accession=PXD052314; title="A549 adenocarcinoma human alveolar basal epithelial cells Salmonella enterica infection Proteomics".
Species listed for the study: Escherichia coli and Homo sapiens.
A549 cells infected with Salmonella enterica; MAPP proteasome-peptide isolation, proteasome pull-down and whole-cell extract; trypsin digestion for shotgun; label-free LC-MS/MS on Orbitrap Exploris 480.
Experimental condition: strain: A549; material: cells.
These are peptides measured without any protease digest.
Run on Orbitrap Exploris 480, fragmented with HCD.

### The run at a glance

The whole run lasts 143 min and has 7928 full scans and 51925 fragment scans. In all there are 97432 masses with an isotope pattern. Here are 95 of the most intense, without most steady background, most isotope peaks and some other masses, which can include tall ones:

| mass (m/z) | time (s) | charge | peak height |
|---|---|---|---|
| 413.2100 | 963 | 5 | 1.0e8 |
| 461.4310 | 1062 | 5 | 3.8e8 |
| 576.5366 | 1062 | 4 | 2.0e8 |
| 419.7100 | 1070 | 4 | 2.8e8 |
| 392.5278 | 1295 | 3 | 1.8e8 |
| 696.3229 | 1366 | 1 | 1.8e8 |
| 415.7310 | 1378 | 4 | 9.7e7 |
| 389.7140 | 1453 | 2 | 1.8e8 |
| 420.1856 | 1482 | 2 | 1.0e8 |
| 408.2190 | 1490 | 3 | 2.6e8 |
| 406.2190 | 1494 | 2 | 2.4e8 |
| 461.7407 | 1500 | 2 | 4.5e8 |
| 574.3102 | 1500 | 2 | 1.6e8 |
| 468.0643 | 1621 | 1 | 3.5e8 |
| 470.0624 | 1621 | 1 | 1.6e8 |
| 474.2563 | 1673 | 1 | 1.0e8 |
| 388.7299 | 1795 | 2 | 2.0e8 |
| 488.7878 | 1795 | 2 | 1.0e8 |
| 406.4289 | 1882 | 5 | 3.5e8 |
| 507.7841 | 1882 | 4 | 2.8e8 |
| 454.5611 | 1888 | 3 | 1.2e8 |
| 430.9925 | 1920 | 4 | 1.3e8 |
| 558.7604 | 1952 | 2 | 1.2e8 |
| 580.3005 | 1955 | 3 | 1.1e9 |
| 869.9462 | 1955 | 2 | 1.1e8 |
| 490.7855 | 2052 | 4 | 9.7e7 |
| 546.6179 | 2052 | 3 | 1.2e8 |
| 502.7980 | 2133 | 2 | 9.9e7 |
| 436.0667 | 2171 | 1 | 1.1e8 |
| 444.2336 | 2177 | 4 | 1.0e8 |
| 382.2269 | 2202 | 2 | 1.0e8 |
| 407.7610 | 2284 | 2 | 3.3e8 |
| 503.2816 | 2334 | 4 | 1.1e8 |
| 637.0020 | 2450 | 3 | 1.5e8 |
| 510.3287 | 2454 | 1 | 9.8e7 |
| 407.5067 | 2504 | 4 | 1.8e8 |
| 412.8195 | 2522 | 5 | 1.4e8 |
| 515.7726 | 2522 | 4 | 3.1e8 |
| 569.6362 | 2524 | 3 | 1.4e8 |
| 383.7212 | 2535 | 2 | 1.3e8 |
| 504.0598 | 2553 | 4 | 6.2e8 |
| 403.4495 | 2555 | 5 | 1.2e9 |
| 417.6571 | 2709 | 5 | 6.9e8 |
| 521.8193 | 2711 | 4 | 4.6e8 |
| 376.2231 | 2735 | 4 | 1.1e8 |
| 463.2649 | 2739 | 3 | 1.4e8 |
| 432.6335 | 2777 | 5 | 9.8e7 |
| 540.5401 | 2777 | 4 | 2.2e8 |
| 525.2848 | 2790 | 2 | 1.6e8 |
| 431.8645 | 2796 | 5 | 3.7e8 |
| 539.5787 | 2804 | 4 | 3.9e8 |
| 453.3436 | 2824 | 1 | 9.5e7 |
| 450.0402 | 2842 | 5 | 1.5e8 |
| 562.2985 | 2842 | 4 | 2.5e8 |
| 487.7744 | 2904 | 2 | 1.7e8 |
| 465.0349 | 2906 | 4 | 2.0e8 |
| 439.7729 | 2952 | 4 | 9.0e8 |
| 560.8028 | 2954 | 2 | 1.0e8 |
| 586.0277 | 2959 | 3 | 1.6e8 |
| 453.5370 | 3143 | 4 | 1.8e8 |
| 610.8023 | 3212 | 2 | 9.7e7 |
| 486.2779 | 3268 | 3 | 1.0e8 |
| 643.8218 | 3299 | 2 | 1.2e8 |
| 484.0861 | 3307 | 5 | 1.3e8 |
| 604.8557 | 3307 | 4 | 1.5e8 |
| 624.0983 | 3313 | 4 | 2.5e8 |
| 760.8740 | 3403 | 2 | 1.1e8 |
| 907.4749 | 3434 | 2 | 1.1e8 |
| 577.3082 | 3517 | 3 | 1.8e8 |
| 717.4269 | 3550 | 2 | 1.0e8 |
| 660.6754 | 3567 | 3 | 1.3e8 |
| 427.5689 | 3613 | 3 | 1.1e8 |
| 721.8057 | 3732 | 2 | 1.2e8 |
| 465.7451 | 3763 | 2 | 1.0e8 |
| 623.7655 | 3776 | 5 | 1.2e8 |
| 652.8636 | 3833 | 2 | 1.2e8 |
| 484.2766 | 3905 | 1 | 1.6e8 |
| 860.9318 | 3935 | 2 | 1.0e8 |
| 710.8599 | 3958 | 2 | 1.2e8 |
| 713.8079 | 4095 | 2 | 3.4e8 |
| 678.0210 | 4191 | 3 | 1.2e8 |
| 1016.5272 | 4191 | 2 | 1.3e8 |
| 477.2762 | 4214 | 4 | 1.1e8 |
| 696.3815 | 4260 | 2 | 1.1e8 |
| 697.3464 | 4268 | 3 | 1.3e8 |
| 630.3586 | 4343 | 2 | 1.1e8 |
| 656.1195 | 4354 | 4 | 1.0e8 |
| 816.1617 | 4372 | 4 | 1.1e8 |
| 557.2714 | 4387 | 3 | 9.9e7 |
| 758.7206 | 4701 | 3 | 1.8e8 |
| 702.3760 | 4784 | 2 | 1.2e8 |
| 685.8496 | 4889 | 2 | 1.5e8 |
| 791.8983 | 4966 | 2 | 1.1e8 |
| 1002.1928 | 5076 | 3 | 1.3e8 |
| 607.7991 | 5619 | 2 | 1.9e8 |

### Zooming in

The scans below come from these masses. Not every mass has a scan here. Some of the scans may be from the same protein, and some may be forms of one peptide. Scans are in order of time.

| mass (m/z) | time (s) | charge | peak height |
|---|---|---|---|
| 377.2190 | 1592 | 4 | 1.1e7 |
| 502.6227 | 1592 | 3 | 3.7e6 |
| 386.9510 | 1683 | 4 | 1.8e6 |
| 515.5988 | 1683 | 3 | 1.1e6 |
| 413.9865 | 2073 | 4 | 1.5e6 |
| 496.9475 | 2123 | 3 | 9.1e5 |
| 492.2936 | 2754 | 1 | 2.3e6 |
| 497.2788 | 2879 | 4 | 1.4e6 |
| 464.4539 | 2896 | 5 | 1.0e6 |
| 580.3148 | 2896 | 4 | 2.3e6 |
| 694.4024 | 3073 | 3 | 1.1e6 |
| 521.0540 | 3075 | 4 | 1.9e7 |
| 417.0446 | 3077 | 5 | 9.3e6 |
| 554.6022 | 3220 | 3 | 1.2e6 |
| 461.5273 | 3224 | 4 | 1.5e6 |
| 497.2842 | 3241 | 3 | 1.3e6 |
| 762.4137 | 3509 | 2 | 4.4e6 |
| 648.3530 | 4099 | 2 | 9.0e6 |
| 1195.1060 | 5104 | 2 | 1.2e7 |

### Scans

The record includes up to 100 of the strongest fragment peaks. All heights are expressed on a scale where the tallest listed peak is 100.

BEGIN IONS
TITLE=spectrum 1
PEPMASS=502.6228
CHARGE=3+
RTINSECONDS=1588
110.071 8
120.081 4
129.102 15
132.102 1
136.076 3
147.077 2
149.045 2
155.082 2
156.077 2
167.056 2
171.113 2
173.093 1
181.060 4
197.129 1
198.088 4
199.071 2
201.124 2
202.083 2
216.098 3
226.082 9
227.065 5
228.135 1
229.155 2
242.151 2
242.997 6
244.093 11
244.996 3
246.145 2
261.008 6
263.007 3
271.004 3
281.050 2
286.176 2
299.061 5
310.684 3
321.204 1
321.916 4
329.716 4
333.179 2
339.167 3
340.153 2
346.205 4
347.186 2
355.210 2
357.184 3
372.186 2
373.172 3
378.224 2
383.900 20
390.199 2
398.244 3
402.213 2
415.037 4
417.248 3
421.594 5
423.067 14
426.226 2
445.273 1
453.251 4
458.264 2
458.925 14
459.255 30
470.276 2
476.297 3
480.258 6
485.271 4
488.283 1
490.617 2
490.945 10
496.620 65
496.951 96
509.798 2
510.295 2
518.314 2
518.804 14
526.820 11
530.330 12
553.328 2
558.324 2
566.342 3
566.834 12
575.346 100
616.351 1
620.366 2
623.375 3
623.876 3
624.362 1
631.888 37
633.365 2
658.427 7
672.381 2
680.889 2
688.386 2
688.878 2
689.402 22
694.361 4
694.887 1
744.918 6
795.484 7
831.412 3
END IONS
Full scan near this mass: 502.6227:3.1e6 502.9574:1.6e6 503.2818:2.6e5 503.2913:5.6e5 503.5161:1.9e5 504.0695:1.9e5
Assignment: QDLPTRHKIREL
Confidence: secure
Fragment matches: 110.071 -> immonium H, 132.102 -> y1, 216.098 -> a2, 226.082 -> b2-H2O, 227.065 -> b2-NH3, 244.093 -> b2, 321.204 -> y5-NH3 2+, 329.716 -> y5 2+, 339.167 -> b3-H2O, 340.153 -> b3-NH3, 347.186 -> b6-H2O 2+, 355.210 -> internal PTR, 383.900 -> y9 3+, 398.244 -> y6 2+, 417.248 -> y3, 421.594 -> y10 3+, 476.297 -> y7 2+, 480.258 -> b8-NH3 2+, 496.620 -> precursor-H2O 3+, 496.951 -> precursor-NH3 3+, 526.820 -> y8 2+, 530.330 -> y4, 566.342 -> y9-H2O 2+, 566.834 -> y9-NH3 2+, 575.346 -> y9 2+, 620.366 -> internal PTRHK, 623.375 -> y10-NH3 2+, 623.876 -> y10-NH3 2+ M+1, 631.888 -> y10 2+, 658.427 -> y5, 680.889 -> y11-NH3 2+, 689.402 -> y11 2+, 795.484 -> y6, 831.412 -> b7-NH3

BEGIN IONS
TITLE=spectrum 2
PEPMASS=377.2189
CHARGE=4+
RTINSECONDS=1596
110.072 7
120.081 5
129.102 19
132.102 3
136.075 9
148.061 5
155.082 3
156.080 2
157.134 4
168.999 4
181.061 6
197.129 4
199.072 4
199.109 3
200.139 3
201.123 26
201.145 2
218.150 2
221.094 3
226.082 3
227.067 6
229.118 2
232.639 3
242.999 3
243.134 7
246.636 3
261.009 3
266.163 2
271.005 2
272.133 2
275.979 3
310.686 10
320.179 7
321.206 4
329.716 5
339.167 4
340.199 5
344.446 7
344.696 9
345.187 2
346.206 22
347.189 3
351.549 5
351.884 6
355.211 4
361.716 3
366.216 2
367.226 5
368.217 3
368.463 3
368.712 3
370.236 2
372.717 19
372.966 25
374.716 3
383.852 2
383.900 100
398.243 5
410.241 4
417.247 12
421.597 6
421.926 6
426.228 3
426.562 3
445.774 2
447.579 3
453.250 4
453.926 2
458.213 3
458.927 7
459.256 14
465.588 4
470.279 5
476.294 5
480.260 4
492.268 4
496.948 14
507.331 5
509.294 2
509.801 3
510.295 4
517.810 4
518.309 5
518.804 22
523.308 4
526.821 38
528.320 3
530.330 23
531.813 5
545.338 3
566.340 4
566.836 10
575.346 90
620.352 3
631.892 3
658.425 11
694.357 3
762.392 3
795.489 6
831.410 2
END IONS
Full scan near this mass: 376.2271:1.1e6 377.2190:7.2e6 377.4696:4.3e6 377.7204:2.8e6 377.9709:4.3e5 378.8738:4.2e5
The same neutral mass as scan 1, at another charge and at about the same time. The peaks in common include scan 1's y6, y6 2+, y7 2+, y8 2+, y9 2+, y9 3+, y10 2+ and y10 3+.
Assignment: QDLPTRHKIREL
Confidence: secure
Fragment matches: 110.072 -> immonium H, 132.102 -> y1, 199.109 -> internal PT, 201.123 -> internal DL-CO, 226.082 -> b2-H2O, 227.067 -> b2-NH3, 229.118 -> internal DL, 243.134 -> y2-H2O, 266.163 -> internal HK, 321.206 -> y5-NH3 2+, 329.716 -> y5 2+, 339.167 -> b3-H2O, 347.189 -> b6-H2O 2+, 351.549 -> y8 3+, 351.884 -> y8 3+ M+1, 355.211 -> internal PTR, 372.717 -> precursor-H2O 4+, 372.966 -> precursor-NH3 4+, 383.900 -> y9 3+, 398.243 -> y6 2+, 417.247 -> y3, 421.597 -> y10 3+, 458.927 -> b11 3+, 476.294 -> y7 2+, 480.260 -> b8-NH3 2+, 492.268 -> internal PTRH, 517.810 -> y8-H2O 2+, 518.309 -> y8-NH3 2+, 523.308 -> internal TRHK, 526.821 -> y8 2+, 530.330 -> y4, 566.340 -> y9-H2O 2+, 566.836 -> y9-NH3 2+, 575.346 -> y9 2+, 631.892 -> y10 2+, 658.425 -> y5, 694.357 -> b6-NH3, 795.489 -> y6, 831.410 -> b7-NH3

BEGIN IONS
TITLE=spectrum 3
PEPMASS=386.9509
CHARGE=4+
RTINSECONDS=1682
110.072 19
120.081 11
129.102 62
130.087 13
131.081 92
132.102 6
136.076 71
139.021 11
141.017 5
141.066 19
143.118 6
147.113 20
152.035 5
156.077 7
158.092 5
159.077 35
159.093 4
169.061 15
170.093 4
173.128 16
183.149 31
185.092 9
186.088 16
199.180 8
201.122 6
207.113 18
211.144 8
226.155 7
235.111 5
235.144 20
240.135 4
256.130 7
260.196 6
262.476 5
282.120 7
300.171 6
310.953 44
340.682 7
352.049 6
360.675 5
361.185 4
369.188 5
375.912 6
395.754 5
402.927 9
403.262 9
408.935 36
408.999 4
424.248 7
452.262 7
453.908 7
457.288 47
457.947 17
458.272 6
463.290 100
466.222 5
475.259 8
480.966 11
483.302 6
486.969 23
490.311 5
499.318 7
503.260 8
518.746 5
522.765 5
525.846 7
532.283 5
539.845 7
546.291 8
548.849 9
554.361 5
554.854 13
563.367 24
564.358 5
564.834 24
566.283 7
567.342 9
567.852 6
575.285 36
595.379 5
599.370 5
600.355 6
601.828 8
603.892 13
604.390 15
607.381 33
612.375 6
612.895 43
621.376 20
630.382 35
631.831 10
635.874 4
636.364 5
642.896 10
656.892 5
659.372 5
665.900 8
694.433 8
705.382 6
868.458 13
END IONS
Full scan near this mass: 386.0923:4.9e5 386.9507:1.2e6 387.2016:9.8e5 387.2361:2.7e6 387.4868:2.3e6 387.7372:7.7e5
Assignment: ANPISGHYDRSKSL
Confidence: secure
Fragment matches: 110.072 -> immonium H, 132.102 -> y1, 136.076 -> immonium Y, 158.092 -> a2, 169.061 -> b2-NH3, 186.088 -> b2, 201.122 -> y2-H2O, 340.682 -> y12 4+, 453.908 -> y12 3+, 466.222 -> b5-NH3, 503.260 -> y8 2+, 522.765 -> y9-H2O 2+, 566.283 -> y10-H2O 2+, 575.285 -> y10 2+, 631.831 -> y11 2+, 705.382 -> y6, 868.458 -> y7

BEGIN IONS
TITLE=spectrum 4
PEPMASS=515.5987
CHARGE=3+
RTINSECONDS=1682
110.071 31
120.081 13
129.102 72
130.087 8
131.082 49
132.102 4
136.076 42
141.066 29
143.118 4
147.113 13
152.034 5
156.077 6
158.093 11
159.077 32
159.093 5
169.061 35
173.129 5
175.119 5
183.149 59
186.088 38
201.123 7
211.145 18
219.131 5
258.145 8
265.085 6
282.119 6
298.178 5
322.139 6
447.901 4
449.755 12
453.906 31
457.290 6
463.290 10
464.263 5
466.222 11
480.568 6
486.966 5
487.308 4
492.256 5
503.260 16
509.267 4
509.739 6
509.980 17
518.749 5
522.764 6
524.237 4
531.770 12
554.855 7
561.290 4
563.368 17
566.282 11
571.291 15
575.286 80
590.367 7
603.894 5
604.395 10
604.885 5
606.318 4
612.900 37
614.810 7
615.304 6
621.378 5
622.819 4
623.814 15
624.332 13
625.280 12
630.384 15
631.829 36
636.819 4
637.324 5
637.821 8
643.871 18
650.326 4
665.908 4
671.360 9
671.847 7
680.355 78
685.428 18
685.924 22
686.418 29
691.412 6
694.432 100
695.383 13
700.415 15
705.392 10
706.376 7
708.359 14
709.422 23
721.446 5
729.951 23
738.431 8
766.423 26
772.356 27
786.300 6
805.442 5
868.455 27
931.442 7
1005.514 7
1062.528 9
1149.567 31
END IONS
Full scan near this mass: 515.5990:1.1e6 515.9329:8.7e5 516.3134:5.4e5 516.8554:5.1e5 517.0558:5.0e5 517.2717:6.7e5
Same neutral mass as scan 3, in a different charge state and at about the same time. Shared peaks include that scan's b2, y1, y6, y7, y8 2+, y10 2+, y11 2+ and y12 3+.
Assignment: ANPISGHYDRSKSL
Confidence: secure
Fragment matches: 110.071 -> immonium H, 132.102 -> y1, 136.076 -> immonium Y, 158.093 -> a2, 169.061 -> b2-NH3, 186.088 -> b2, 201.123 -> y2-H2O, 258.145 -> internal ISG, 282.119 -> internal SGH, 298.178 -> internal PIS, 453.906 -> y12 3+, 492.256 -> internal PISGH, 503.260 -> y8 2+, 522.764 -> y9-H2O 2+, 531.770 -> y9 2+, 566.282 -> y10-H2O 2+, 575.286 -> y10 2+, 590.367 -> y5, 622.819 -> y11-H2O 2+, 631.829 -> y11 2+, 671.847 -> y12-NH3 2+, 680.355 -> y12 2+, 705.392 -> y6, 868.455 -> y7, 1005.514 -> y8, 1062.528 -> y9, 1149.567 -> y10

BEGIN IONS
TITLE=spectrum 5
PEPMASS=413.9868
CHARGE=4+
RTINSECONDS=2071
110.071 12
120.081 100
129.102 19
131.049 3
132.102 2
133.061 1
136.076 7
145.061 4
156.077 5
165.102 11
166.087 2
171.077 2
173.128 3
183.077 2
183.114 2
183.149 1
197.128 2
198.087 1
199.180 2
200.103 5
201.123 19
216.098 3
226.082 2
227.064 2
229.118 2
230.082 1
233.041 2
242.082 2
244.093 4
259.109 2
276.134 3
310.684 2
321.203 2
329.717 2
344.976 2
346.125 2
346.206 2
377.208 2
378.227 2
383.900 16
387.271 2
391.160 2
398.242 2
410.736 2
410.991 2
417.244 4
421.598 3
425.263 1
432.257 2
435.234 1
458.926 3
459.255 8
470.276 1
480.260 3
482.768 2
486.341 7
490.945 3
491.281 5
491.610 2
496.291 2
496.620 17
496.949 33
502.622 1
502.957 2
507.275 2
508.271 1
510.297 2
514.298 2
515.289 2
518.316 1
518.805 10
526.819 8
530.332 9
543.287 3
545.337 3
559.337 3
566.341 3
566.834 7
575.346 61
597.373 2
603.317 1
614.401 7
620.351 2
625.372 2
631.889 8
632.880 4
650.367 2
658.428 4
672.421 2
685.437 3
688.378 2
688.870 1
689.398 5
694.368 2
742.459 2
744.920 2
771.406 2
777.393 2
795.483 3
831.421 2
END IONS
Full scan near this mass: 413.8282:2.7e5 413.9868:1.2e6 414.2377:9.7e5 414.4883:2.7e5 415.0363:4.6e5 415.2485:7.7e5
Compared with scan 1, the neutral mass is about 147.07 Da heavier. The peaks in common include that scan's y6, y6 2+, y8 2+, y9 2+, y9 3+, y10 2+, y10 3+ and y11 2+. Shifted by that mass: that scan's b2 to 391.160 (b3 here).
Assignment: FQDLPTRHKIREL
Confidence: secure
Fragment matches: 110.071 -> immonium H, 120.081 -> immonium F, 132.102 -> y1, 201.123 -> internal DL-CO, 216.098 -> internal QD-CO, 229.118 -> internal DL, 244.093 -> internal QD, 259.109 -> b2-NH3, 276.134 -> b2, 321.203 -> y5-NH3 2+, 329.717 -> y5 2+, 383.900 -> y9 3+, 391.160 -> b3, 398.242 -> y6 2+, 417.244 -> y3, 421.598 -> y10 3+, 502.622 -> y12 3+, 502.957 -> y12 3+ M+1, 518.316 -> y8-NH3 2+, 526.819 -> y8 2+, 530.332 -> y4, 566.341 -> y9-H2O 2+, 566.834 -> y9-NH3 2+, 575.346 -> y9 2+, 631.889 -> y10 2+, 658.428 -> y5, 688.378 -> b11-NH3 2+, 689.398 -> y11 2+, 744.920 -> y12-NH3 2+, 795.483 -> y6

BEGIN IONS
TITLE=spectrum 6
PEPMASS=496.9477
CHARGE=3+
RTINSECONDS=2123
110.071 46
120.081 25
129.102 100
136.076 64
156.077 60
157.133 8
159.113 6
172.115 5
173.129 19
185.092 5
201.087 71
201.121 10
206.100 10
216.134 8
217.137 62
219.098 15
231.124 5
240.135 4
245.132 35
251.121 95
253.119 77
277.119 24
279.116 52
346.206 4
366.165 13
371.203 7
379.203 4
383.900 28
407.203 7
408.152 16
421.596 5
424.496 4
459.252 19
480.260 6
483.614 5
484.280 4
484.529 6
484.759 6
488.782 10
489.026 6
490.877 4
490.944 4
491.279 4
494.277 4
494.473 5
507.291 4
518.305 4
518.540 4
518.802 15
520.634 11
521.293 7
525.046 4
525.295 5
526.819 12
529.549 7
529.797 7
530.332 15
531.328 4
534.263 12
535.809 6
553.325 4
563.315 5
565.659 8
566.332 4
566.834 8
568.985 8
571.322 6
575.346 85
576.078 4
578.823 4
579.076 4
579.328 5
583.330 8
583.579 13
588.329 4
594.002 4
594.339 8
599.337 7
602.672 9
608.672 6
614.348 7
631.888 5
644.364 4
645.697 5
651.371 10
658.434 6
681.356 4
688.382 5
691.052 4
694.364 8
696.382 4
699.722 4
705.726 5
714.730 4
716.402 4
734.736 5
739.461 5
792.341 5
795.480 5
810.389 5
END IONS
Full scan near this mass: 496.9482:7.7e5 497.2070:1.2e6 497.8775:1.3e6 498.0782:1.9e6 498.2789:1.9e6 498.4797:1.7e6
Relative to scan 2, this peptide measures about 17.03 Da lighter. Recurring here: scan 2's y4, y5, y6, y8 2+, y9 2+, y9 3+, y10 2+ and y10 3+.
Assignment: [Gln->pyro-Glu]-QDLPTRHKIREL
Confidence: secure
Fragment matches: 110.071 -> immonium H, 383.900 -> y9 3+, 407.203 -> b7-H2O 2+, 421.596 -> y10 3+, 480.260 -> b8 2+, 490.944 -> precursor-H2O 3+, 491.279 -> precursor-NH3 3+, 518.305 -> y8-NH3 2+, 526.819 -> y8 2+, 530.332 -> y4, 566.332 -> y9-H2O 2+, 566.834 -> y9-NH3 2+, 575.346 -> y9 2+, 631.888 -> y10 2+, 658.434 -> y5, 694.364 -> b6, 795.480 -> y6

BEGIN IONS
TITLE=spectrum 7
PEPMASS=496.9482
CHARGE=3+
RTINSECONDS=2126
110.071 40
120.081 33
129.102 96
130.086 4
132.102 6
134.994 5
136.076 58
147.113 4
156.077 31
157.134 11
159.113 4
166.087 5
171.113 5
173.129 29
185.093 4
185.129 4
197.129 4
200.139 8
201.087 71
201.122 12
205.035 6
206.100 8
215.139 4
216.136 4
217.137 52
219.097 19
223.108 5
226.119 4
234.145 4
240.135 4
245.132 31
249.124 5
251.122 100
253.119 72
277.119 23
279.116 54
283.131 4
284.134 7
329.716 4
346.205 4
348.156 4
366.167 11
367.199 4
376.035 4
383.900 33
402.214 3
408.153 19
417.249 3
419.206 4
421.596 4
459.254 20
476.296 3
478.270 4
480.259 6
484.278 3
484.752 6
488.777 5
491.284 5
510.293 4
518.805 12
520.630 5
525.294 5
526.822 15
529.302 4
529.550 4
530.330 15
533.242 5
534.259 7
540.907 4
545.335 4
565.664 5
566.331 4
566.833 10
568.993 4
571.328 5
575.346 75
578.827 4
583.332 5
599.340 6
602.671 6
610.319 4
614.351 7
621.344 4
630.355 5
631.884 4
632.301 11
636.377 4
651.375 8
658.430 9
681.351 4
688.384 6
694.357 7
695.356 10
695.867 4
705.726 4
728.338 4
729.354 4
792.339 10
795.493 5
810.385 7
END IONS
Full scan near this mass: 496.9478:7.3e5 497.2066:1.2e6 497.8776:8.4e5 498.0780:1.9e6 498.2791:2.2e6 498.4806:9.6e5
Same precursor as scan 6 and at about the same time. The peaks in common include scan 6's y4, y5, y6, y8 2+, y9 2+, y9 3+, y10 2+ and y10 3+.
Assignment: [Gln->pyro-Glu]-QDLPTRHKIREL
Confidence: secure
Fragment matches: 110.071 -> immonium H, 132.102 -> y1, 329.716 -> y5 2+, 383.900 -> y9 3+, 417.249 -> y3, 421.596 -> y10 3+, 476.296 -> y7 2+, 480.259 -> b8 2+, 526.822 -> y8 2+, 530.330 -> y4, 566.331 -> y9-H2O 2+, 566.833 -> y9-NH3 2+, 575.346 -> y9 2+, 631.884 -> y10 2+, 658.430 -> y5, 694.357 -> b6, 795.493 -> y6

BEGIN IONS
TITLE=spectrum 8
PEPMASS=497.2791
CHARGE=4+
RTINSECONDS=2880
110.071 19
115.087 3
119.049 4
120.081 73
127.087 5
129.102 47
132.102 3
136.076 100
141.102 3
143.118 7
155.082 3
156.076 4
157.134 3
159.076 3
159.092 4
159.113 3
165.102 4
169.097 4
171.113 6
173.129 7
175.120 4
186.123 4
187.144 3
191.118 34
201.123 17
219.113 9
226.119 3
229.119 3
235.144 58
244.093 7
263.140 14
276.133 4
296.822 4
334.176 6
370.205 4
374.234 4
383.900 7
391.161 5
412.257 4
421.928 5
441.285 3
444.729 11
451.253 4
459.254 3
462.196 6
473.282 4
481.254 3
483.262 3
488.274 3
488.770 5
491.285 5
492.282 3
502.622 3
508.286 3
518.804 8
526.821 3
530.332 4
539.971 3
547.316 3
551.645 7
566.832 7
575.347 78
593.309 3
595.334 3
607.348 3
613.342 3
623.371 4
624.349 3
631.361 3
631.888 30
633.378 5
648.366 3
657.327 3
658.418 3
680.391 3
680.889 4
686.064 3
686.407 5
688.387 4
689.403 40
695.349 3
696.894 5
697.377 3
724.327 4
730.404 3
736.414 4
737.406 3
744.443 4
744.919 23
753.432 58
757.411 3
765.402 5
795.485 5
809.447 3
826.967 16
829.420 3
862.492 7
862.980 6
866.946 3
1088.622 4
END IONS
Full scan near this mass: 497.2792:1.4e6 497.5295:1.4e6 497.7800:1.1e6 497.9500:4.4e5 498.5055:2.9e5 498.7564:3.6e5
Relative to scan 5, this peptide measures about 333.17 Da heavier. Recurring here: scan 5's y4, y6, y8 2+, y9 2+, y9 3+, y10 2+, y11 2+ and y12 3+. Shifted by that mass: scan 5's b3 to 724.327 (b6 here).
Assignment: YVAFQDLPTRHKIREL
Confidence: secure
Fragment matches: 110.071 -> immonium H, 120.081 -> immonium F, 132.102 -> y1, 136.076 -> immonium Y, 143.118 -> internal VA-CO, 171.113 -> internal VA, 191.118 -> internal AF-CO, 201.123 -> internal DL-CO, 219.113 -> internal AF, 229.119 -> internal DL, 235.144 -> a2, 244.093 -> internal QD, 263.140 -> b2, 276.133 -> internal FQ, 334.176 -> b3, 383.900 -> y9 3+, 391.161 -> internal FQD, 462.196 -> internal AFQD, 502.622 -> y12 3+, 526.821 -> y8 2+, 530.332 -> y4, 551.645 -> y13 3+, 566.832 -> y9-NH3 2+, 575.347 -> y9 2+, 623.371 -> y10-NH3 2+, 631.888 -> y10 2+, 680.391 -> y11-H2O 2+, 680.889 -> y11-NH3 2+, 689.403 -> y11 2+, 724.327 -> b6, 744.919 -> y12-NH3 2+, 753.432 -> y12 2+, 795.485 -> y6, 826.967 -> y13 2+, 862.492 -> y14 2+

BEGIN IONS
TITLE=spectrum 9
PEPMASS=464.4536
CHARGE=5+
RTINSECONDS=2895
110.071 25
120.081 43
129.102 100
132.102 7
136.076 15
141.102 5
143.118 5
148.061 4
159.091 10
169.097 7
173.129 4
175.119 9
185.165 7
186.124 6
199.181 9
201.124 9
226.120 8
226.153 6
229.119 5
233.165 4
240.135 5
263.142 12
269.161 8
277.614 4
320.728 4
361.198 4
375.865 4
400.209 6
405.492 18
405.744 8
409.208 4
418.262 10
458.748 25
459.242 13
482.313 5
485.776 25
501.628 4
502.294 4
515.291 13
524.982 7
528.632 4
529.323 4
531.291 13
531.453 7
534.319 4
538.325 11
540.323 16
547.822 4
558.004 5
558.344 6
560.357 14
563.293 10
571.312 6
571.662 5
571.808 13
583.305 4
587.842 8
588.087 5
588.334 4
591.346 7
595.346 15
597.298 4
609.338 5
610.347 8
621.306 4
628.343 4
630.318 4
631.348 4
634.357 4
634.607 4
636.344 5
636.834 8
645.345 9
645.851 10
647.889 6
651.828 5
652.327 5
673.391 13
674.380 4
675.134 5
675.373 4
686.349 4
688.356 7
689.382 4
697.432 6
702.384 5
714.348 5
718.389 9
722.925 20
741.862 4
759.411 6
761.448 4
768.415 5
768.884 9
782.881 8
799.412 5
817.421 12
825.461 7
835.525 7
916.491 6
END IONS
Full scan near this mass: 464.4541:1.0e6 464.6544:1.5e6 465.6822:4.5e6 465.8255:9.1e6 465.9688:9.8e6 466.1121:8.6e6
Assignment: KPKISKESEDFIVEQYKHL
Confidence: probable
Fragment matches: 110.071 -> immonium H, 120.081 -> immonium F, 132.102 -> y1, 136.076 -> immonium Y, 226.153 -> b2, 269.161 -> y2, 400.209 -> y6-H2O 2+, 458.748 -> y7 2+, 515.291 -> y8 2+, 563.293 -> b10-NH3 2+, 571.808 -> b10 2+, 636.834 -> b11-NH3 2+, 645.345 -> b11 2+, 645.851 -> b11 2+ M+1, 799.412 -> y6-H2O, 817.421 -> y6, 916.491 -> y7

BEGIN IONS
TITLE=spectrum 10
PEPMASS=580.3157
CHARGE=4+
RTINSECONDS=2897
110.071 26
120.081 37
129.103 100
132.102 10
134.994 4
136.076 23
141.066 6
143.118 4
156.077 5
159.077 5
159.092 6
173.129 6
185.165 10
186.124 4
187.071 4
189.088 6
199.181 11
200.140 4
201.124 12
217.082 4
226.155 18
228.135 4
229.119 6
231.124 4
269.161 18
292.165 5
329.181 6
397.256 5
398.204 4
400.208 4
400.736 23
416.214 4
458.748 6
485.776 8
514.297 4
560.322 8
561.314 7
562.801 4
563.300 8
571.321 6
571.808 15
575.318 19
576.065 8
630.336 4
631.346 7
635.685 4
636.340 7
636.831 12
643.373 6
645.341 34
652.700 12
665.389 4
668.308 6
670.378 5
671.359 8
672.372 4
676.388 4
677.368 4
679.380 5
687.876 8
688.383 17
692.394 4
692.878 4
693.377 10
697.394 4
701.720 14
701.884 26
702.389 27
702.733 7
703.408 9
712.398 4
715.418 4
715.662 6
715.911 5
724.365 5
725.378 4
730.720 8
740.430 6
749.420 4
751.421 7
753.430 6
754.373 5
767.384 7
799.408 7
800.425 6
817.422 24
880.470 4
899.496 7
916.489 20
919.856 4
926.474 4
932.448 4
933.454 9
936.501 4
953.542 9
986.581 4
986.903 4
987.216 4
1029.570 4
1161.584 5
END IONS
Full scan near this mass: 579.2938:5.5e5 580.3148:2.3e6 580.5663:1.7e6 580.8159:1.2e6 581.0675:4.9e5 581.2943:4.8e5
The same neutral mass as scan 9, at another charge and at about the same time. Shared peaks include scan 9's b2, b10 2+, b11 2+, y1, y2, y6, y7 and y7 2+.
Assignment: KPKISKESEDFIVEQYKHL
Confidence: secure
Fragment matches: 110.071 -> immonium H, 120.081 -> immonium F, 132.102 -> y1, 136.076 -> immonium Y, 173.129 -> internal IS-CO, 189.088 -> internal ES-CO, 201.124 -> internal IS, 217.082 -> internal ES, 226.155 -> b2, 229.119 -> internal VE, 269.161 -> y2, 292.165 -> internal YK, 397.256 -> y3, 400.208 -> y6-H2O 2+, 458.748 -> y7 2+, 514.297 -> b9 2+, 560.322 -> y4, 562.801 -> b10-H2O 2+, 563.300 -> b10-NH3 2+, 571.808 -> b10 2+, 576.065 -> precursor-NH3 4+, 636.340 -> b11-H2O 2+, 636.831 -> b11-NH3 2+, 645.341 -> b11 2+, 671.359 -> y5-NH3, 688.383 -> y5, 692.878 -> b12-H2O 2+, 693.377 -> b12-NH3 2+, 701.884 -> b12 2+, 702.389 -> b12 2+ M+1, 730.720 -> y18 3+, 751.421 -> b13 2+, 754.373 -> y12 2+, 799.408 -> y6-H2O, 817.422 -> y6, 916.489 -> y7, 1029.570 -> y8

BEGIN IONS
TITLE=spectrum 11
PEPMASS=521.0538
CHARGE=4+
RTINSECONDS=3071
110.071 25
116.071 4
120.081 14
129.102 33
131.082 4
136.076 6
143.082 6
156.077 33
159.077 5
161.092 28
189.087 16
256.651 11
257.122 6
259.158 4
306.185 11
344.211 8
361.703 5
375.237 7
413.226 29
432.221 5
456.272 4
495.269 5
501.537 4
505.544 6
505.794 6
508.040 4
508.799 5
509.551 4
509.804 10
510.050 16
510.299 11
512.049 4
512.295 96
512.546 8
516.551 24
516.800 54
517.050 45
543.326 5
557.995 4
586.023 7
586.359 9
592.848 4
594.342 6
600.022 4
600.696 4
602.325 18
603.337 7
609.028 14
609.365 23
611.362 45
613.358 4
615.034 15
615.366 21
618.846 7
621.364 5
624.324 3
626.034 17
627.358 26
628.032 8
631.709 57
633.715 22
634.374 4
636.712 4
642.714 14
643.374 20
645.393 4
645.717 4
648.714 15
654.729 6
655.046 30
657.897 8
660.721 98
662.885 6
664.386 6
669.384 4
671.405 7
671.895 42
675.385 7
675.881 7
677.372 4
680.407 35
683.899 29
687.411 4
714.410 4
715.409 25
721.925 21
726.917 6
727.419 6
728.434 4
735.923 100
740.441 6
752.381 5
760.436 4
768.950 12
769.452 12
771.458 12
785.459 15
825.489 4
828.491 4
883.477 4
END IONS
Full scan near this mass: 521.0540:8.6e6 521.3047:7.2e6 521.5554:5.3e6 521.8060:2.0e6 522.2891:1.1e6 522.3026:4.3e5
Assignment: TSSRIGLLTRISGQVVRTH
Confidence: secure
Fragment matches: 110.071 -> immonium H, 156.077 -> y1, 161.092 -> a2, 189.087 -> b2, 256.651 -> y4 2+, 257.122 -> y2, 306.185 -> y5 2+, 361.703 -> y6-NH3 2+, 413.226 -> y3, 432.221 -> b4, 456.272 -> y12 3+, 495.269 -> y4-NH3, 512.295 -> y4, 516.551 -> precursor-H2O 4+, 516.800 -> precursor-NH3 4+, 517.050 -> precursor-NH3 4+ M+1, 543.326 -> b10 2+, 594.342 -> y5-NH3, 602.325 -> b6, 609.028 -> b17 3+, 609.365 -> b17 3+ M+1, 611.362 -> y5, 618.846 -> y11-NH3 2+, 627.358 -> y11 2+, 631.709 -> y17 3+, 634.374 -> b12-H2O 2+, 642.714 -> b18 3+, 660.721 -> y18 3+, 662.885 -> b13-H2O 2+, 671.895 -> b13 2+, 675.385 -> y12-NH3 2+, 675.881 -> y12-NH3 2+ M+1, 683.899 -> y12 2+, 687.411 -> a7, 715.409 -> b7, 726.917 -> b14-H2O 2+, 727.419 -> b14-H2O 2+ M+1, 735.923 -> b14 2+, 740.441 -> y13 2+, 760.436 -> y14-NH3 2+, 768.950 -> y14 2+, 769.452 -> y14 2+ M+1, 785.459 -> b15 2+, 825.489 -> y15 2+, 828.491 -> b8, 883.477 -> y8

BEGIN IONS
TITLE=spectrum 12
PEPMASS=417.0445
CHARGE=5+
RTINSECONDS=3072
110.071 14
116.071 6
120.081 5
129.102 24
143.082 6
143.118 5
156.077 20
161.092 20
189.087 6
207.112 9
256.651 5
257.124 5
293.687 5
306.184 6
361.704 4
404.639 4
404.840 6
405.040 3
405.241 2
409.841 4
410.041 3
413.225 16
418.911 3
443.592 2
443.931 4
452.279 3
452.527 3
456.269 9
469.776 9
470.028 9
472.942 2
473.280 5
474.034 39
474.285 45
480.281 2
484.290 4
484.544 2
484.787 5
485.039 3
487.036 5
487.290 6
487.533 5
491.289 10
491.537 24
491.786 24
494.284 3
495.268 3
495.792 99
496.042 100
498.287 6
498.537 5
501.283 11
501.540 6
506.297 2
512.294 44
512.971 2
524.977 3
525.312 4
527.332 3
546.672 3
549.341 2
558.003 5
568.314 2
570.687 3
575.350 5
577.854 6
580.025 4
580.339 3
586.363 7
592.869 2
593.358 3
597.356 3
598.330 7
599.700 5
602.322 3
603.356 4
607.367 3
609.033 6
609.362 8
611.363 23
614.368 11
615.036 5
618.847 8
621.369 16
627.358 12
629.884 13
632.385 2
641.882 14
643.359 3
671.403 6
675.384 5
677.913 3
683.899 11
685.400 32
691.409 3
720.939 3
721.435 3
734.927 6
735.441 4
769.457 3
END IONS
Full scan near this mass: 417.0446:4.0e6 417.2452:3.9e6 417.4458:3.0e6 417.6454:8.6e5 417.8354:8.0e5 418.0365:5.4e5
Same neutral mass as scan 11, in a different charge state and at about the same time. The peaks in common include scan 11's y3, y4, y4 2+, y5, y5 2+, y11 2+, y12 2+ and y12 3+.
Assignment: TSSRIGLLTRISGQVVRTH
Confidence: secure
Fragment matches: 110.071 -> immonium H, 156.077 -> y1, 161.092 -> a2, 189.087 -> b2, 256.651 -> y4 2+, 257.124 -> y2, 306.184 -> y5 2+, 361.704 -> y6-NH3 2+, 413.225 -> y3, 456.269 -> y12 3+, 494.284 -> y4-H2O, 495.268 -> y4-NH3, 512.294 -> y4, 512.971 -> y14 3+, 593.358 -> y5-H2O, 602.322 -> b6, 609.033 -> b17 3+, 609.362 -> b17 3+ M+1, 611.363 -> y5, 618.847 -> y11-NH3 2+, 627.358 -> y11 2+, 675.384 -> y12-NH3 2+, 683.899 -> y12 2+

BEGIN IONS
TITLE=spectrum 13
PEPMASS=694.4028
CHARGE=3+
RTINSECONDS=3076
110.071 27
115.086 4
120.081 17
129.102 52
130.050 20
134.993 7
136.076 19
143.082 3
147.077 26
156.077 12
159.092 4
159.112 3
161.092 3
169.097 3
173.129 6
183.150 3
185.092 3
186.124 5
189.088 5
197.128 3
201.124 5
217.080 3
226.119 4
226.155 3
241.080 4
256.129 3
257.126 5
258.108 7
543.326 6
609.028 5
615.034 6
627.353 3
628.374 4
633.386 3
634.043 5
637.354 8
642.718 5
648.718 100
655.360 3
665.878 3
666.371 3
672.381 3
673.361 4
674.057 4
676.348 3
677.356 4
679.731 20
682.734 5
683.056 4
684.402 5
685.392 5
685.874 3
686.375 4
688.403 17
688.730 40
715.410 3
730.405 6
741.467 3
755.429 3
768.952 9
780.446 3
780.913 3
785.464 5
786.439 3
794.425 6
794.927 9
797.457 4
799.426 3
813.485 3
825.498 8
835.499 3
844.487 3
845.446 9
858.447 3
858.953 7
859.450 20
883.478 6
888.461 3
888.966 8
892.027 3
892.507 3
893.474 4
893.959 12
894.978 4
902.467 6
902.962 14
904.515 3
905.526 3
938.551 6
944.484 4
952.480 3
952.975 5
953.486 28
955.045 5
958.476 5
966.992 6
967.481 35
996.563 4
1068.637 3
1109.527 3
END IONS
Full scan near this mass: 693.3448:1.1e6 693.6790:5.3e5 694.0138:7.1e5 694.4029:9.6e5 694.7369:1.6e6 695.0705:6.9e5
Same neutral mass as scan 12, in a different charge state and at about the same time. The peaks in common include scan 12's b2, y1, y2 and y11 2+.
Assignment: TSSRIGLLTRISGQVVRTH
Confidence: secure
Fragment matches: 110.071 -> immonium H, 156.077 -> y1, 161.092 -> a2, 189.088 -> b2, 257.126 -> y2, 258.108 -> b3-H2O, 543.326 -> b10 2+, 627.353 -> y11 2+, 688.403 -> precursor-H2O 3+, 688.730 -> precursor-NH3 3+, 715.410 -> b7, 768.952 -> y14 2+, 785.464 -> b15 2+, 825.498 -> y15 2+, 883.478 -> y8, 938.551 -> y17-NH3 2+, 955.045 -> b18-NH3 2+, 996.563 -> y9

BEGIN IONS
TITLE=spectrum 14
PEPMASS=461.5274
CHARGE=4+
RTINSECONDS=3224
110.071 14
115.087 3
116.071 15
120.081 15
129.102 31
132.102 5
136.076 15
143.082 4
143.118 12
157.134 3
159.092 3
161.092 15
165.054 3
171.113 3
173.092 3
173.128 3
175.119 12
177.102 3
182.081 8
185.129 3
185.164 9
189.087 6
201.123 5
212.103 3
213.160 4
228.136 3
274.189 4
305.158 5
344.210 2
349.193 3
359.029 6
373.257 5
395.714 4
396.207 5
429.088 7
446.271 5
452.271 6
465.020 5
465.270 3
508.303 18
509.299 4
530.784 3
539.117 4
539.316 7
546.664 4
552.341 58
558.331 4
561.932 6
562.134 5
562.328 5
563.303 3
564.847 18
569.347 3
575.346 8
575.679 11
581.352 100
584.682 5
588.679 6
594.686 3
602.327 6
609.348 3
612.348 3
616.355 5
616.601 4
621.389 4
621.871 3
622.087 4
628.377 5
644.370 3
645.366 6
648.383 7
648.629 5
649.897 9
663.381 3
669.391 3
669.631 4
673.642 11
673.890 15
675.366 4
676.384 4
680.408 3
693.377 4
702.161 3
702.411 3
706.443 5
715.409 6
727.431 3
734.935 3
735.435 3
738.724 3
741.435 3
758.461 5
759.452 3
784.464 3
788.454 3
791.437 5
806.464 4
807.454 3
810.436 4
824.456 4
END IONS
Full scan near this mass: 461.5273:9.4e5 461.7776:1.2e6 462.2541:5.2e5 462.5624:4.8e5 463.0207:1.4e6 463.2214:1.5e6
Compared with scan 11, this peptide measures about 238.11 Da lighter. Recurring here: that scan's b2, b6 and b7. Shifted by that mass, divided by the ion's charge: scan 11's y3 to 175.119 (y1 here), y4 to 274.189 (y2 here), y5 to 373.257 (y3 here), y8 to 645.366 (y6 here), y11 2+ to 508.303 (y9 2+ here).
Assignment: TSSRIGLLTRISGQVVR
Confidence: secure
Fragment matches: 143.118 -> internal IG-CO, 161.092 -> a2, 171.113 -> internal IG, 173.128 -> internal IS-CO, 175.119 -> y1, 189.087 -> b2, 201.123 -> internal IS, 228.136 -> internal QV, 274.189 -> y2, 373.257 -> y3, 465.270 -> b9 2+, 508.303 -> y9 2+, 552.341 -> y15 3+, 558.331 -> y5, 564.847 -> y10 2+, 581.352 -> y16 3+, 602.327 -> b6, 621.389 -> y11 2+, 645.366 -> y6, 649.897 -> y12 2+, 663.381 -> b13-NH3 2+, 706.443 -> y13 2+, 715.409 -> b7, 741.435 -> y7-NH3, 758.461 -> y7

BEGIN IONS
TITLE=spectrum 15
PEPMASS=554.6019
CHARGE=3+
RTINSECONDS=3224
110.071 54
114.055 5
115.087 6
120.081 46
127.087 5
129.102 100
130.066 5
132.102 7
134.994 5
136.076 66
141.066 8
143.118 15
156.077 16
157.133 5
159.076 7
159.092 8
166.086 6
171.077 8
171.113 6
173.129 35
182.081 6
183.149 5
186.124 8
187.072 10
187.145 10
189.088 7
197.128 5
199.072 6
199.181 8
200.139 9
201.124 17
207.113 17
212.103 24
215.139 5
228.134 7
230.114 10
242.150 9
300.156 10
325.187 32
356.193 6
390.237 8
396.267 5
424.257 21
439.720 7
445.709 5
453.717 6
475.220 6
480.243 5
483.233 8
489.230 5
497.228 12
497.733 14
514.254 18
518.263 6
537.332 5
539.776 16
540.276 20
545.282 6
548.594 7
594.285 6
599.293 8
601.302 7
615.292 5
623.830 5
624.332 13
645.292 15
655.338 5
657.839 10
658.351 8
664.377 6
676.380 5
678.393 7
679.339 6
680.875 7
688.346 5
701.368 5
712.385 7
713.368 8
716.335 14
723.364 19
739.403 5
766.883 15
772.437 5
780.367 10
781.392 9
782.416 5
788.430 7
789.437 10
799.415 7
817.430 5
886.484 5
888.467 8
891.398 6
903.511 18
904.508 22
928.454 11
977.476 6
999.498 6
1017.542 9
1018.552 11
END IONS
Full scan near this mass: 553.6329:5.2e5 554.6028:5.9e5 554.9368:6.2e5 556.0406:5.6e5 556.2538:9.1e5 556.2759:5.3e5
Assignment: ESMIRLSEAMARMH
Confidence: secure
Fragment matches: 110.071 -> immonium H, 156.077 -> y1, 189.088 -> a2, 199.072 -> b2-H2O, 300.156 -> b5-H2O 2+, 497.228 -> y4-NH3, 514.254 -> y4, 548.594 -> precursor-H2O 3+, 599.293 -> b5-H2O, 601.302 -> y10 2+, 645.292 -> y5, 657.839 -> y11 2+, 679.339 -> b12-H2O 2+, 688.346 -> b12 2+, 712.385 -> b6-H2O, 713.368 -> b6-NH3, 716.335 -> y6, 723.364 -> y12 2+, 766.883 -> y13 2+, 799.415 -> b7-H2O, 817.430 -> b7, 928.454 -> b8-H2O, 999.498 -> b9-H2O

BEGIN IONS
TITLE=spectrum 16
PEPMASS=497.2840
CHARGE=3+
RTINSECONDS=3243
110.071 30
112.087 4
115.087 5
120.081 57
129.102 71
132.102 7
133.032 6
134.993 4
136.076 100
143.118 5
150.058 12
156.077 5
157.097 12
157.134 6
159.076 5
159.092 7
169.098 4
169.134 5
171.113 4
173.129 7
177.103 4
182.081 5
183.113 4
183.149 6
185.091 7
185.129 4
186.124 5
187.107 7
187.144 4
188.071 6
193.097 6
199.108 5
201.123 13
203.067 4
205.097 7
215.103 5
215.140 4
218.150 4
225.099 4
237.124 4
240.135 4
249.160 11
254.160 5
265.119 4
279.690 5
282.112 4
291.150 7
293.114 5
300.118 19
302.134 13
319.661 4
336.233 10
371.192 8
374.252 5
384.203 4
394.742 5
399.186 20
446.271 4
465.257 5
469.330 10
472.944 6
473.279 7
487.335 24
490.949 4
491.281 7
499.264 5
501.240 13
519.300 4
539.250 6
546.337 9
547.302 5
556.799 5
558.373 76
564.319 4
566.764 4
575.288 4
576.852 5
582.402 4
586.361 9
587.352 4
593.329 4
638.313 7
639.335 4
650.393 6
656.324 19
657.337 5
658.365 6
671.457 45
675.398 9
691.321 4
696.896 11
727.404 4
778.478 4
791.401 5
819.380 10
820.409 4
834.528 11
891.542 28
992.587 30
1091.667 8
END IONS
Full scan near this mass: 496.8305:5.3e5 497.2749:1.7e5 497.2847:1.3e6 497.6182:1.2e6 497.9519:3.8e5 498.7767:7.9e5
Assignment: PSDVVTGYLALRKA
Confidence: secure
Fragment matches: 112.087 -> immonium R-NH3, 136.076 -> immonium Y, 157.097 -> a2, 157.134 -> internal LA-CO, 159.076 -> internal TG, 185.091 -> b2, 185.129 -> internal LA, 187.107 -> internal DV-CO, 201.123 -> y2-NH3, 203.067 -> internal SD, 215.103 -> internal DV, 218.150 -> y2, 279.690 -> y5 2+, 282.112 -> b3-H2O, 300.118 -> b3, 302.134 -> internal SDV, 336.233 -> y6 2+, 371.192 -> a4, 374.252 -> y3, 399.186 -> b4, 446.271 -> y8 2+, 487.335 -> y4, 491.281 -> precursor-H2O 3+, 546.337 -> y10 2+, 558.373 -> y5, 587.352 -> y11-NH3 2+, 638.313 -> b7-H2O, 656.324 -> b7, 671.457 -> y6, 696.896 -> y13 2+, 819.380 -> b8, 834.528 -> y7, 891.542 -> y8, 992.587 -> y9, 1091.667 -> y10

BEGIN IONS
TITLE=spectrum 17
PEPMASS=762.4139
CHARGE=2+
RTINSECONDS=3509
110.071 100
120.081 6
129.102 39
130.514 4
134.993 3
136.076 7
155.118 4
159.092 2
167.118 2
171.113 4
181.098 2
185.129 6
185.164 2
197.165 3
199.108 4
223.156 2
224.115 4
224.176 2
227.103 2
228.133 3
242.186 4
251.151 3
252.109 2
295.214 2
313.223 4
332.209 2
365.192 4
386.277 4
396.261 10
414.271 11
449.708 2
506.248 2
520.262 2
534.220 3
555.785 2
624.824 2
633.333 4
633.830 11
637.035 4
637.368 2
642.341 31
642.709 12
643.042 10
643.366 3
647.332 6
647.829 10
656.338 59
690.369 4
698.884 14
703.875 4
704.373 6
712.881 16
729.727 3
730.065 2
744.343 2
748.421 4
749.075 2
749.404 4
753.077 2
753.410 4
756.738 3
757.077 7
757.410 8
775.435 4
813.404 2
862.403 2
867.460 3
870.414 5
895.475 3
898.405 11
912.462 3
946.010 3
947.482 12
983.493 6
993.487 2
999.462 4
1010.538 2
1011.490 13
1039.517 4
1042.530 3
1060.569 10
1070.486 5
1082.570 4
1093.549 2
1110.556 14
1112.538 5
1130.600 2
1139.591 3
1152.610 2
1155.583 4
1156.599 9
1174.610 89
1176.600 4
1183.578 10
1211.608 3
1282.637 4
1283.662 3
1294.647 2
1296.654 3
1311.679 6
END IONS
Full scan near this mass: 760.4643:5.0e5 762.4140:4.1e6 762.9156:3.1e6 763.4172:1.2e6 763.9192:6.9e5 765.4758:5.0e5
Assignment: unidentified

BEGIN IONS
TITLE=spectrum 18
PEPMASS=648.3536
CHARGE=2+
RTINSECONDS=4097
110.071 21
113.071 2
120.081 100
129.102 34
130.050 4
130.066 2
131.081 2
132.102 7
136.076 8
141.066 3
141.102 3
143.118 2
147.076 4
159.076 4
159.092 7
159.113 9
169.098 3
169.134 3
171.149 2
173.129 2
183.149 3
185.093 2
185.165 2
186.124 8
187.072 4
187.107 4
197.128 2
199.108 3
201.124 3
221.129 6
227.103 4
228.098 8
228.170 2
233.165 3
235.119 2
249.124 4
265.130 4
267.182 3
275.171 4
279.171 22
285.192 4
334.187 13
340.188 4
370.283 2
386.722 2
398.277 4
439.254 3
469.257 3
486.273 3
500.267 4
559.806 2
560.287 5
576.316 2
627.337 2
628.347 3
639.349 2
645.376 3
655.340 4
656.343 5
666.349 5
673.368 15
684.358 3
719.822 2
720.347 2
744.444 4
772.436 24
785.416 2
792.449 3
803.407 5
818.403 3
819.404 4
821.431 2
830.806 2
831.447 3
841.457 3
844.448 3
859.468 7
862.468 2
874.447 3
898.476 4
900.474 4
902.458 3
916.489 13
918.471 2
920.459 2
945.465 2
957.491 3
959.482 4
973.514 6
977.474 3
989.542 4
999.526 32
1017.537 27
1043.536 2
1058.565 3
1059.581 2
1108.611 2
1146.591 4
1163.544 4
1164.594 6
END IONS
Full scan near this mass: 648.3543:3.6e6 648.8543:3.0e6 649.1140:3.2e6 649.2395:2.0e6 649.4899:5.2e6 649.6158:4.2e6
Assignment: PVHPELVSGTFL
Confidence: secure
Fragment matches: 110.071 -> immonium H, 120.081 -> immonium F, 131.081 -> internal GT-CO, 132.102 -> y1, 141.066 -> internal GT-H2O, 159.076 -> internal GT, 159.113 -> internal VS-CO, 169.098 -> internal VS-H2O, 169.134 -> a2, 187.107 -> internal VS, 197.128 -> b2, 199.108 -> internal PE-CO, 221.129 -> internal TF-CO, 227.103 -> internal PE, 235.119 -> internal HP, 249.124 -> internal TF, 279.171 -> y2, 334.187 -> b3, 340.188 -> internal PEL, 386.722 -> b7 2+, 439.254 -> internal PELV, 500.267 -> b10-H2O 2+, 560.287 -> b5, 639.349 -> precursor-H2O 2+, 645.376 -> a6, 673.368 -> b6, 744.444 -> a7, 772.436 -> b7, 841.457 -> b8-H2O, 859.468 -> b8, 898.476 -> b9-H2O, 916.489 -> b9, 989.542 -> a10, 999.526 -> b10-H2O, 1017.537 -> b10, 1146.591 -> b11-H2O

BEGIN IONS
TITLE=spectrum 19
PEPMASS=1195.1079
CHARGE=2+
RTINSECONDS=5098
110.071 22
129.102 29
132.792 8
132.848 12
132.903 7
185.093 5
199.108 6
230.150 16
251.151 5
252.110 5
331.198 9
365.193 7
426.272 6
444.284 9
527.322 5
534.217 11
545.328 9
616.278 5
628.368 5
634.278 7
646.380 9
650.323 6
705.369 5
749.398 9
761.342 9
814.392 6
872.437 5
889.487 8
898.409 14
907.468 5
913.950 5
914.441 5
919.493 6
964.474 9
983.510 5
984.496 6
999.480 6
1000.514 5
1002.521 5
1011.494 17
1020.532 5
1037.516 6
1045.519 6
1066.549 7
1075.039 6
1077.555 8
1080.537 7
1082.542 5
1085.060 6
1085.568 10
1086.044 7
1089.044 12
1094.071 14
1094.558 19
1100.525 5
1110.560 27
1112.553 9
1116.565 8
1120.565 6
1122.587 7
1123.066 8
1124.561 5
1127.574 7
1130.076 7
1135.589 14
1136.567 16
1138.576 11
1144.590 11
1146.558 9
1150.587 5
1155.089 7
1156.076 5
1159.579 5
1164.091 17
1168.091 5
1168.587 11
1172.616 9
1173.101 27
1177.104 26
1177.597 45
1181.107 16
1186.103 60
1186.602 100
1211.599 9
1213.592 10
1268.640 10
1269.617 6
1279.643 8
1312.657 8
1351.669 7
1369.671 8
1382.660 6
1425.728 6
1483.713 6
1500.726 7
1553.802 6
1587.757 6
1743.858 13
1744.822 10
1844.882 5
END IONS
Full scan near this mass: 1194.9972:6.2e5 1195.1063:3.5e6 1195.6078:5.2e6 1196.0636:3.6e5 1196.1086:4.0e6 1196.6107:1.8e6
Assignment: no peptide assigned

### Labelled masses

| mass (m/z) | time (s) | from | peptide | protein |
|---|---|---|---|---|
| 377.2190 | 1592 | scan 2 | QDLPTRHKIREL | MCM6 |
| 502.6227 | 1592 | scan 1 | QDLPTRHKIREL | MCM6 |
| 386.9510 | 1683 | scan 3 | ANPISGHYDRSKSL | MCM6 |
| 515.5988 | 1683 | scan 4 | ANPISGHYDRSKSL | MCM6 |
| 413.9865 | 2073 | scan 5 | FQDLPTRHKIREL | MCM6 |
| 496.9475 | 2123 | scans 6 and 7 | [Gln->pyro-Glu]-QDLPTRHKIREL | MCM6 |
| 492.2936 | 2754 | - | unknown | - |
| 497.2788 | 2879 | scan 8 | YVAFQDLPTRHKIREL | MCM6 |
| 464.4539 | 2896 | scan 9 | KPKISKESEDFIVEQYKHL | MCM6 |
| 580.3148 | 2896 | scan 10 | KPKISKESEDFIVEQYKHL | MCM6 |
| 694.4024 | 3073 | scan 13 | TSSRIGLLTRISGQVVRTH | MCM6 |
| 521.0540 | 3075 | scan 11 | TSSRIGLLTRISGQVVRTH | MCM6 |
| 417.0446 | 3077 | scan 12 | TSSRIGLLTRISGQVVRTH | MCM6 |
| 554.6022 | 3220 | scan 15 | ESMIRLSEAMARMH | MCM6 |
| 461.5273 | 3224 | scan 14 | TSSRIGLLTRISGQVVR | MCM6 |
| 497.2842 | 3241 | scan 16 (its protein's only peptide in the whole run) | PSDVVTGYLALRKA | INO80C (rests on one peptide) |
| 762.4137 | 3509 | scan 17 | unknown | - |
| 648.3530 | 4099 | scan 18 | PVHPELVSGTFL | MCM6 |
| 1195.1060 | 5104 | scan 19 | unknown | - |

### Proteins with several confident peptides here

- Scans 1, 2, 3, 4, 5, 6, 7, 8, 9, 10, 11, 12, 13, 14, 15 and 18: 9 peptides of DNA replication licensing factor MCM6 (MCM6, Q14566). These scans cover residues 111-157, 503-516, 583-601 and 622-635 of its 821 residues.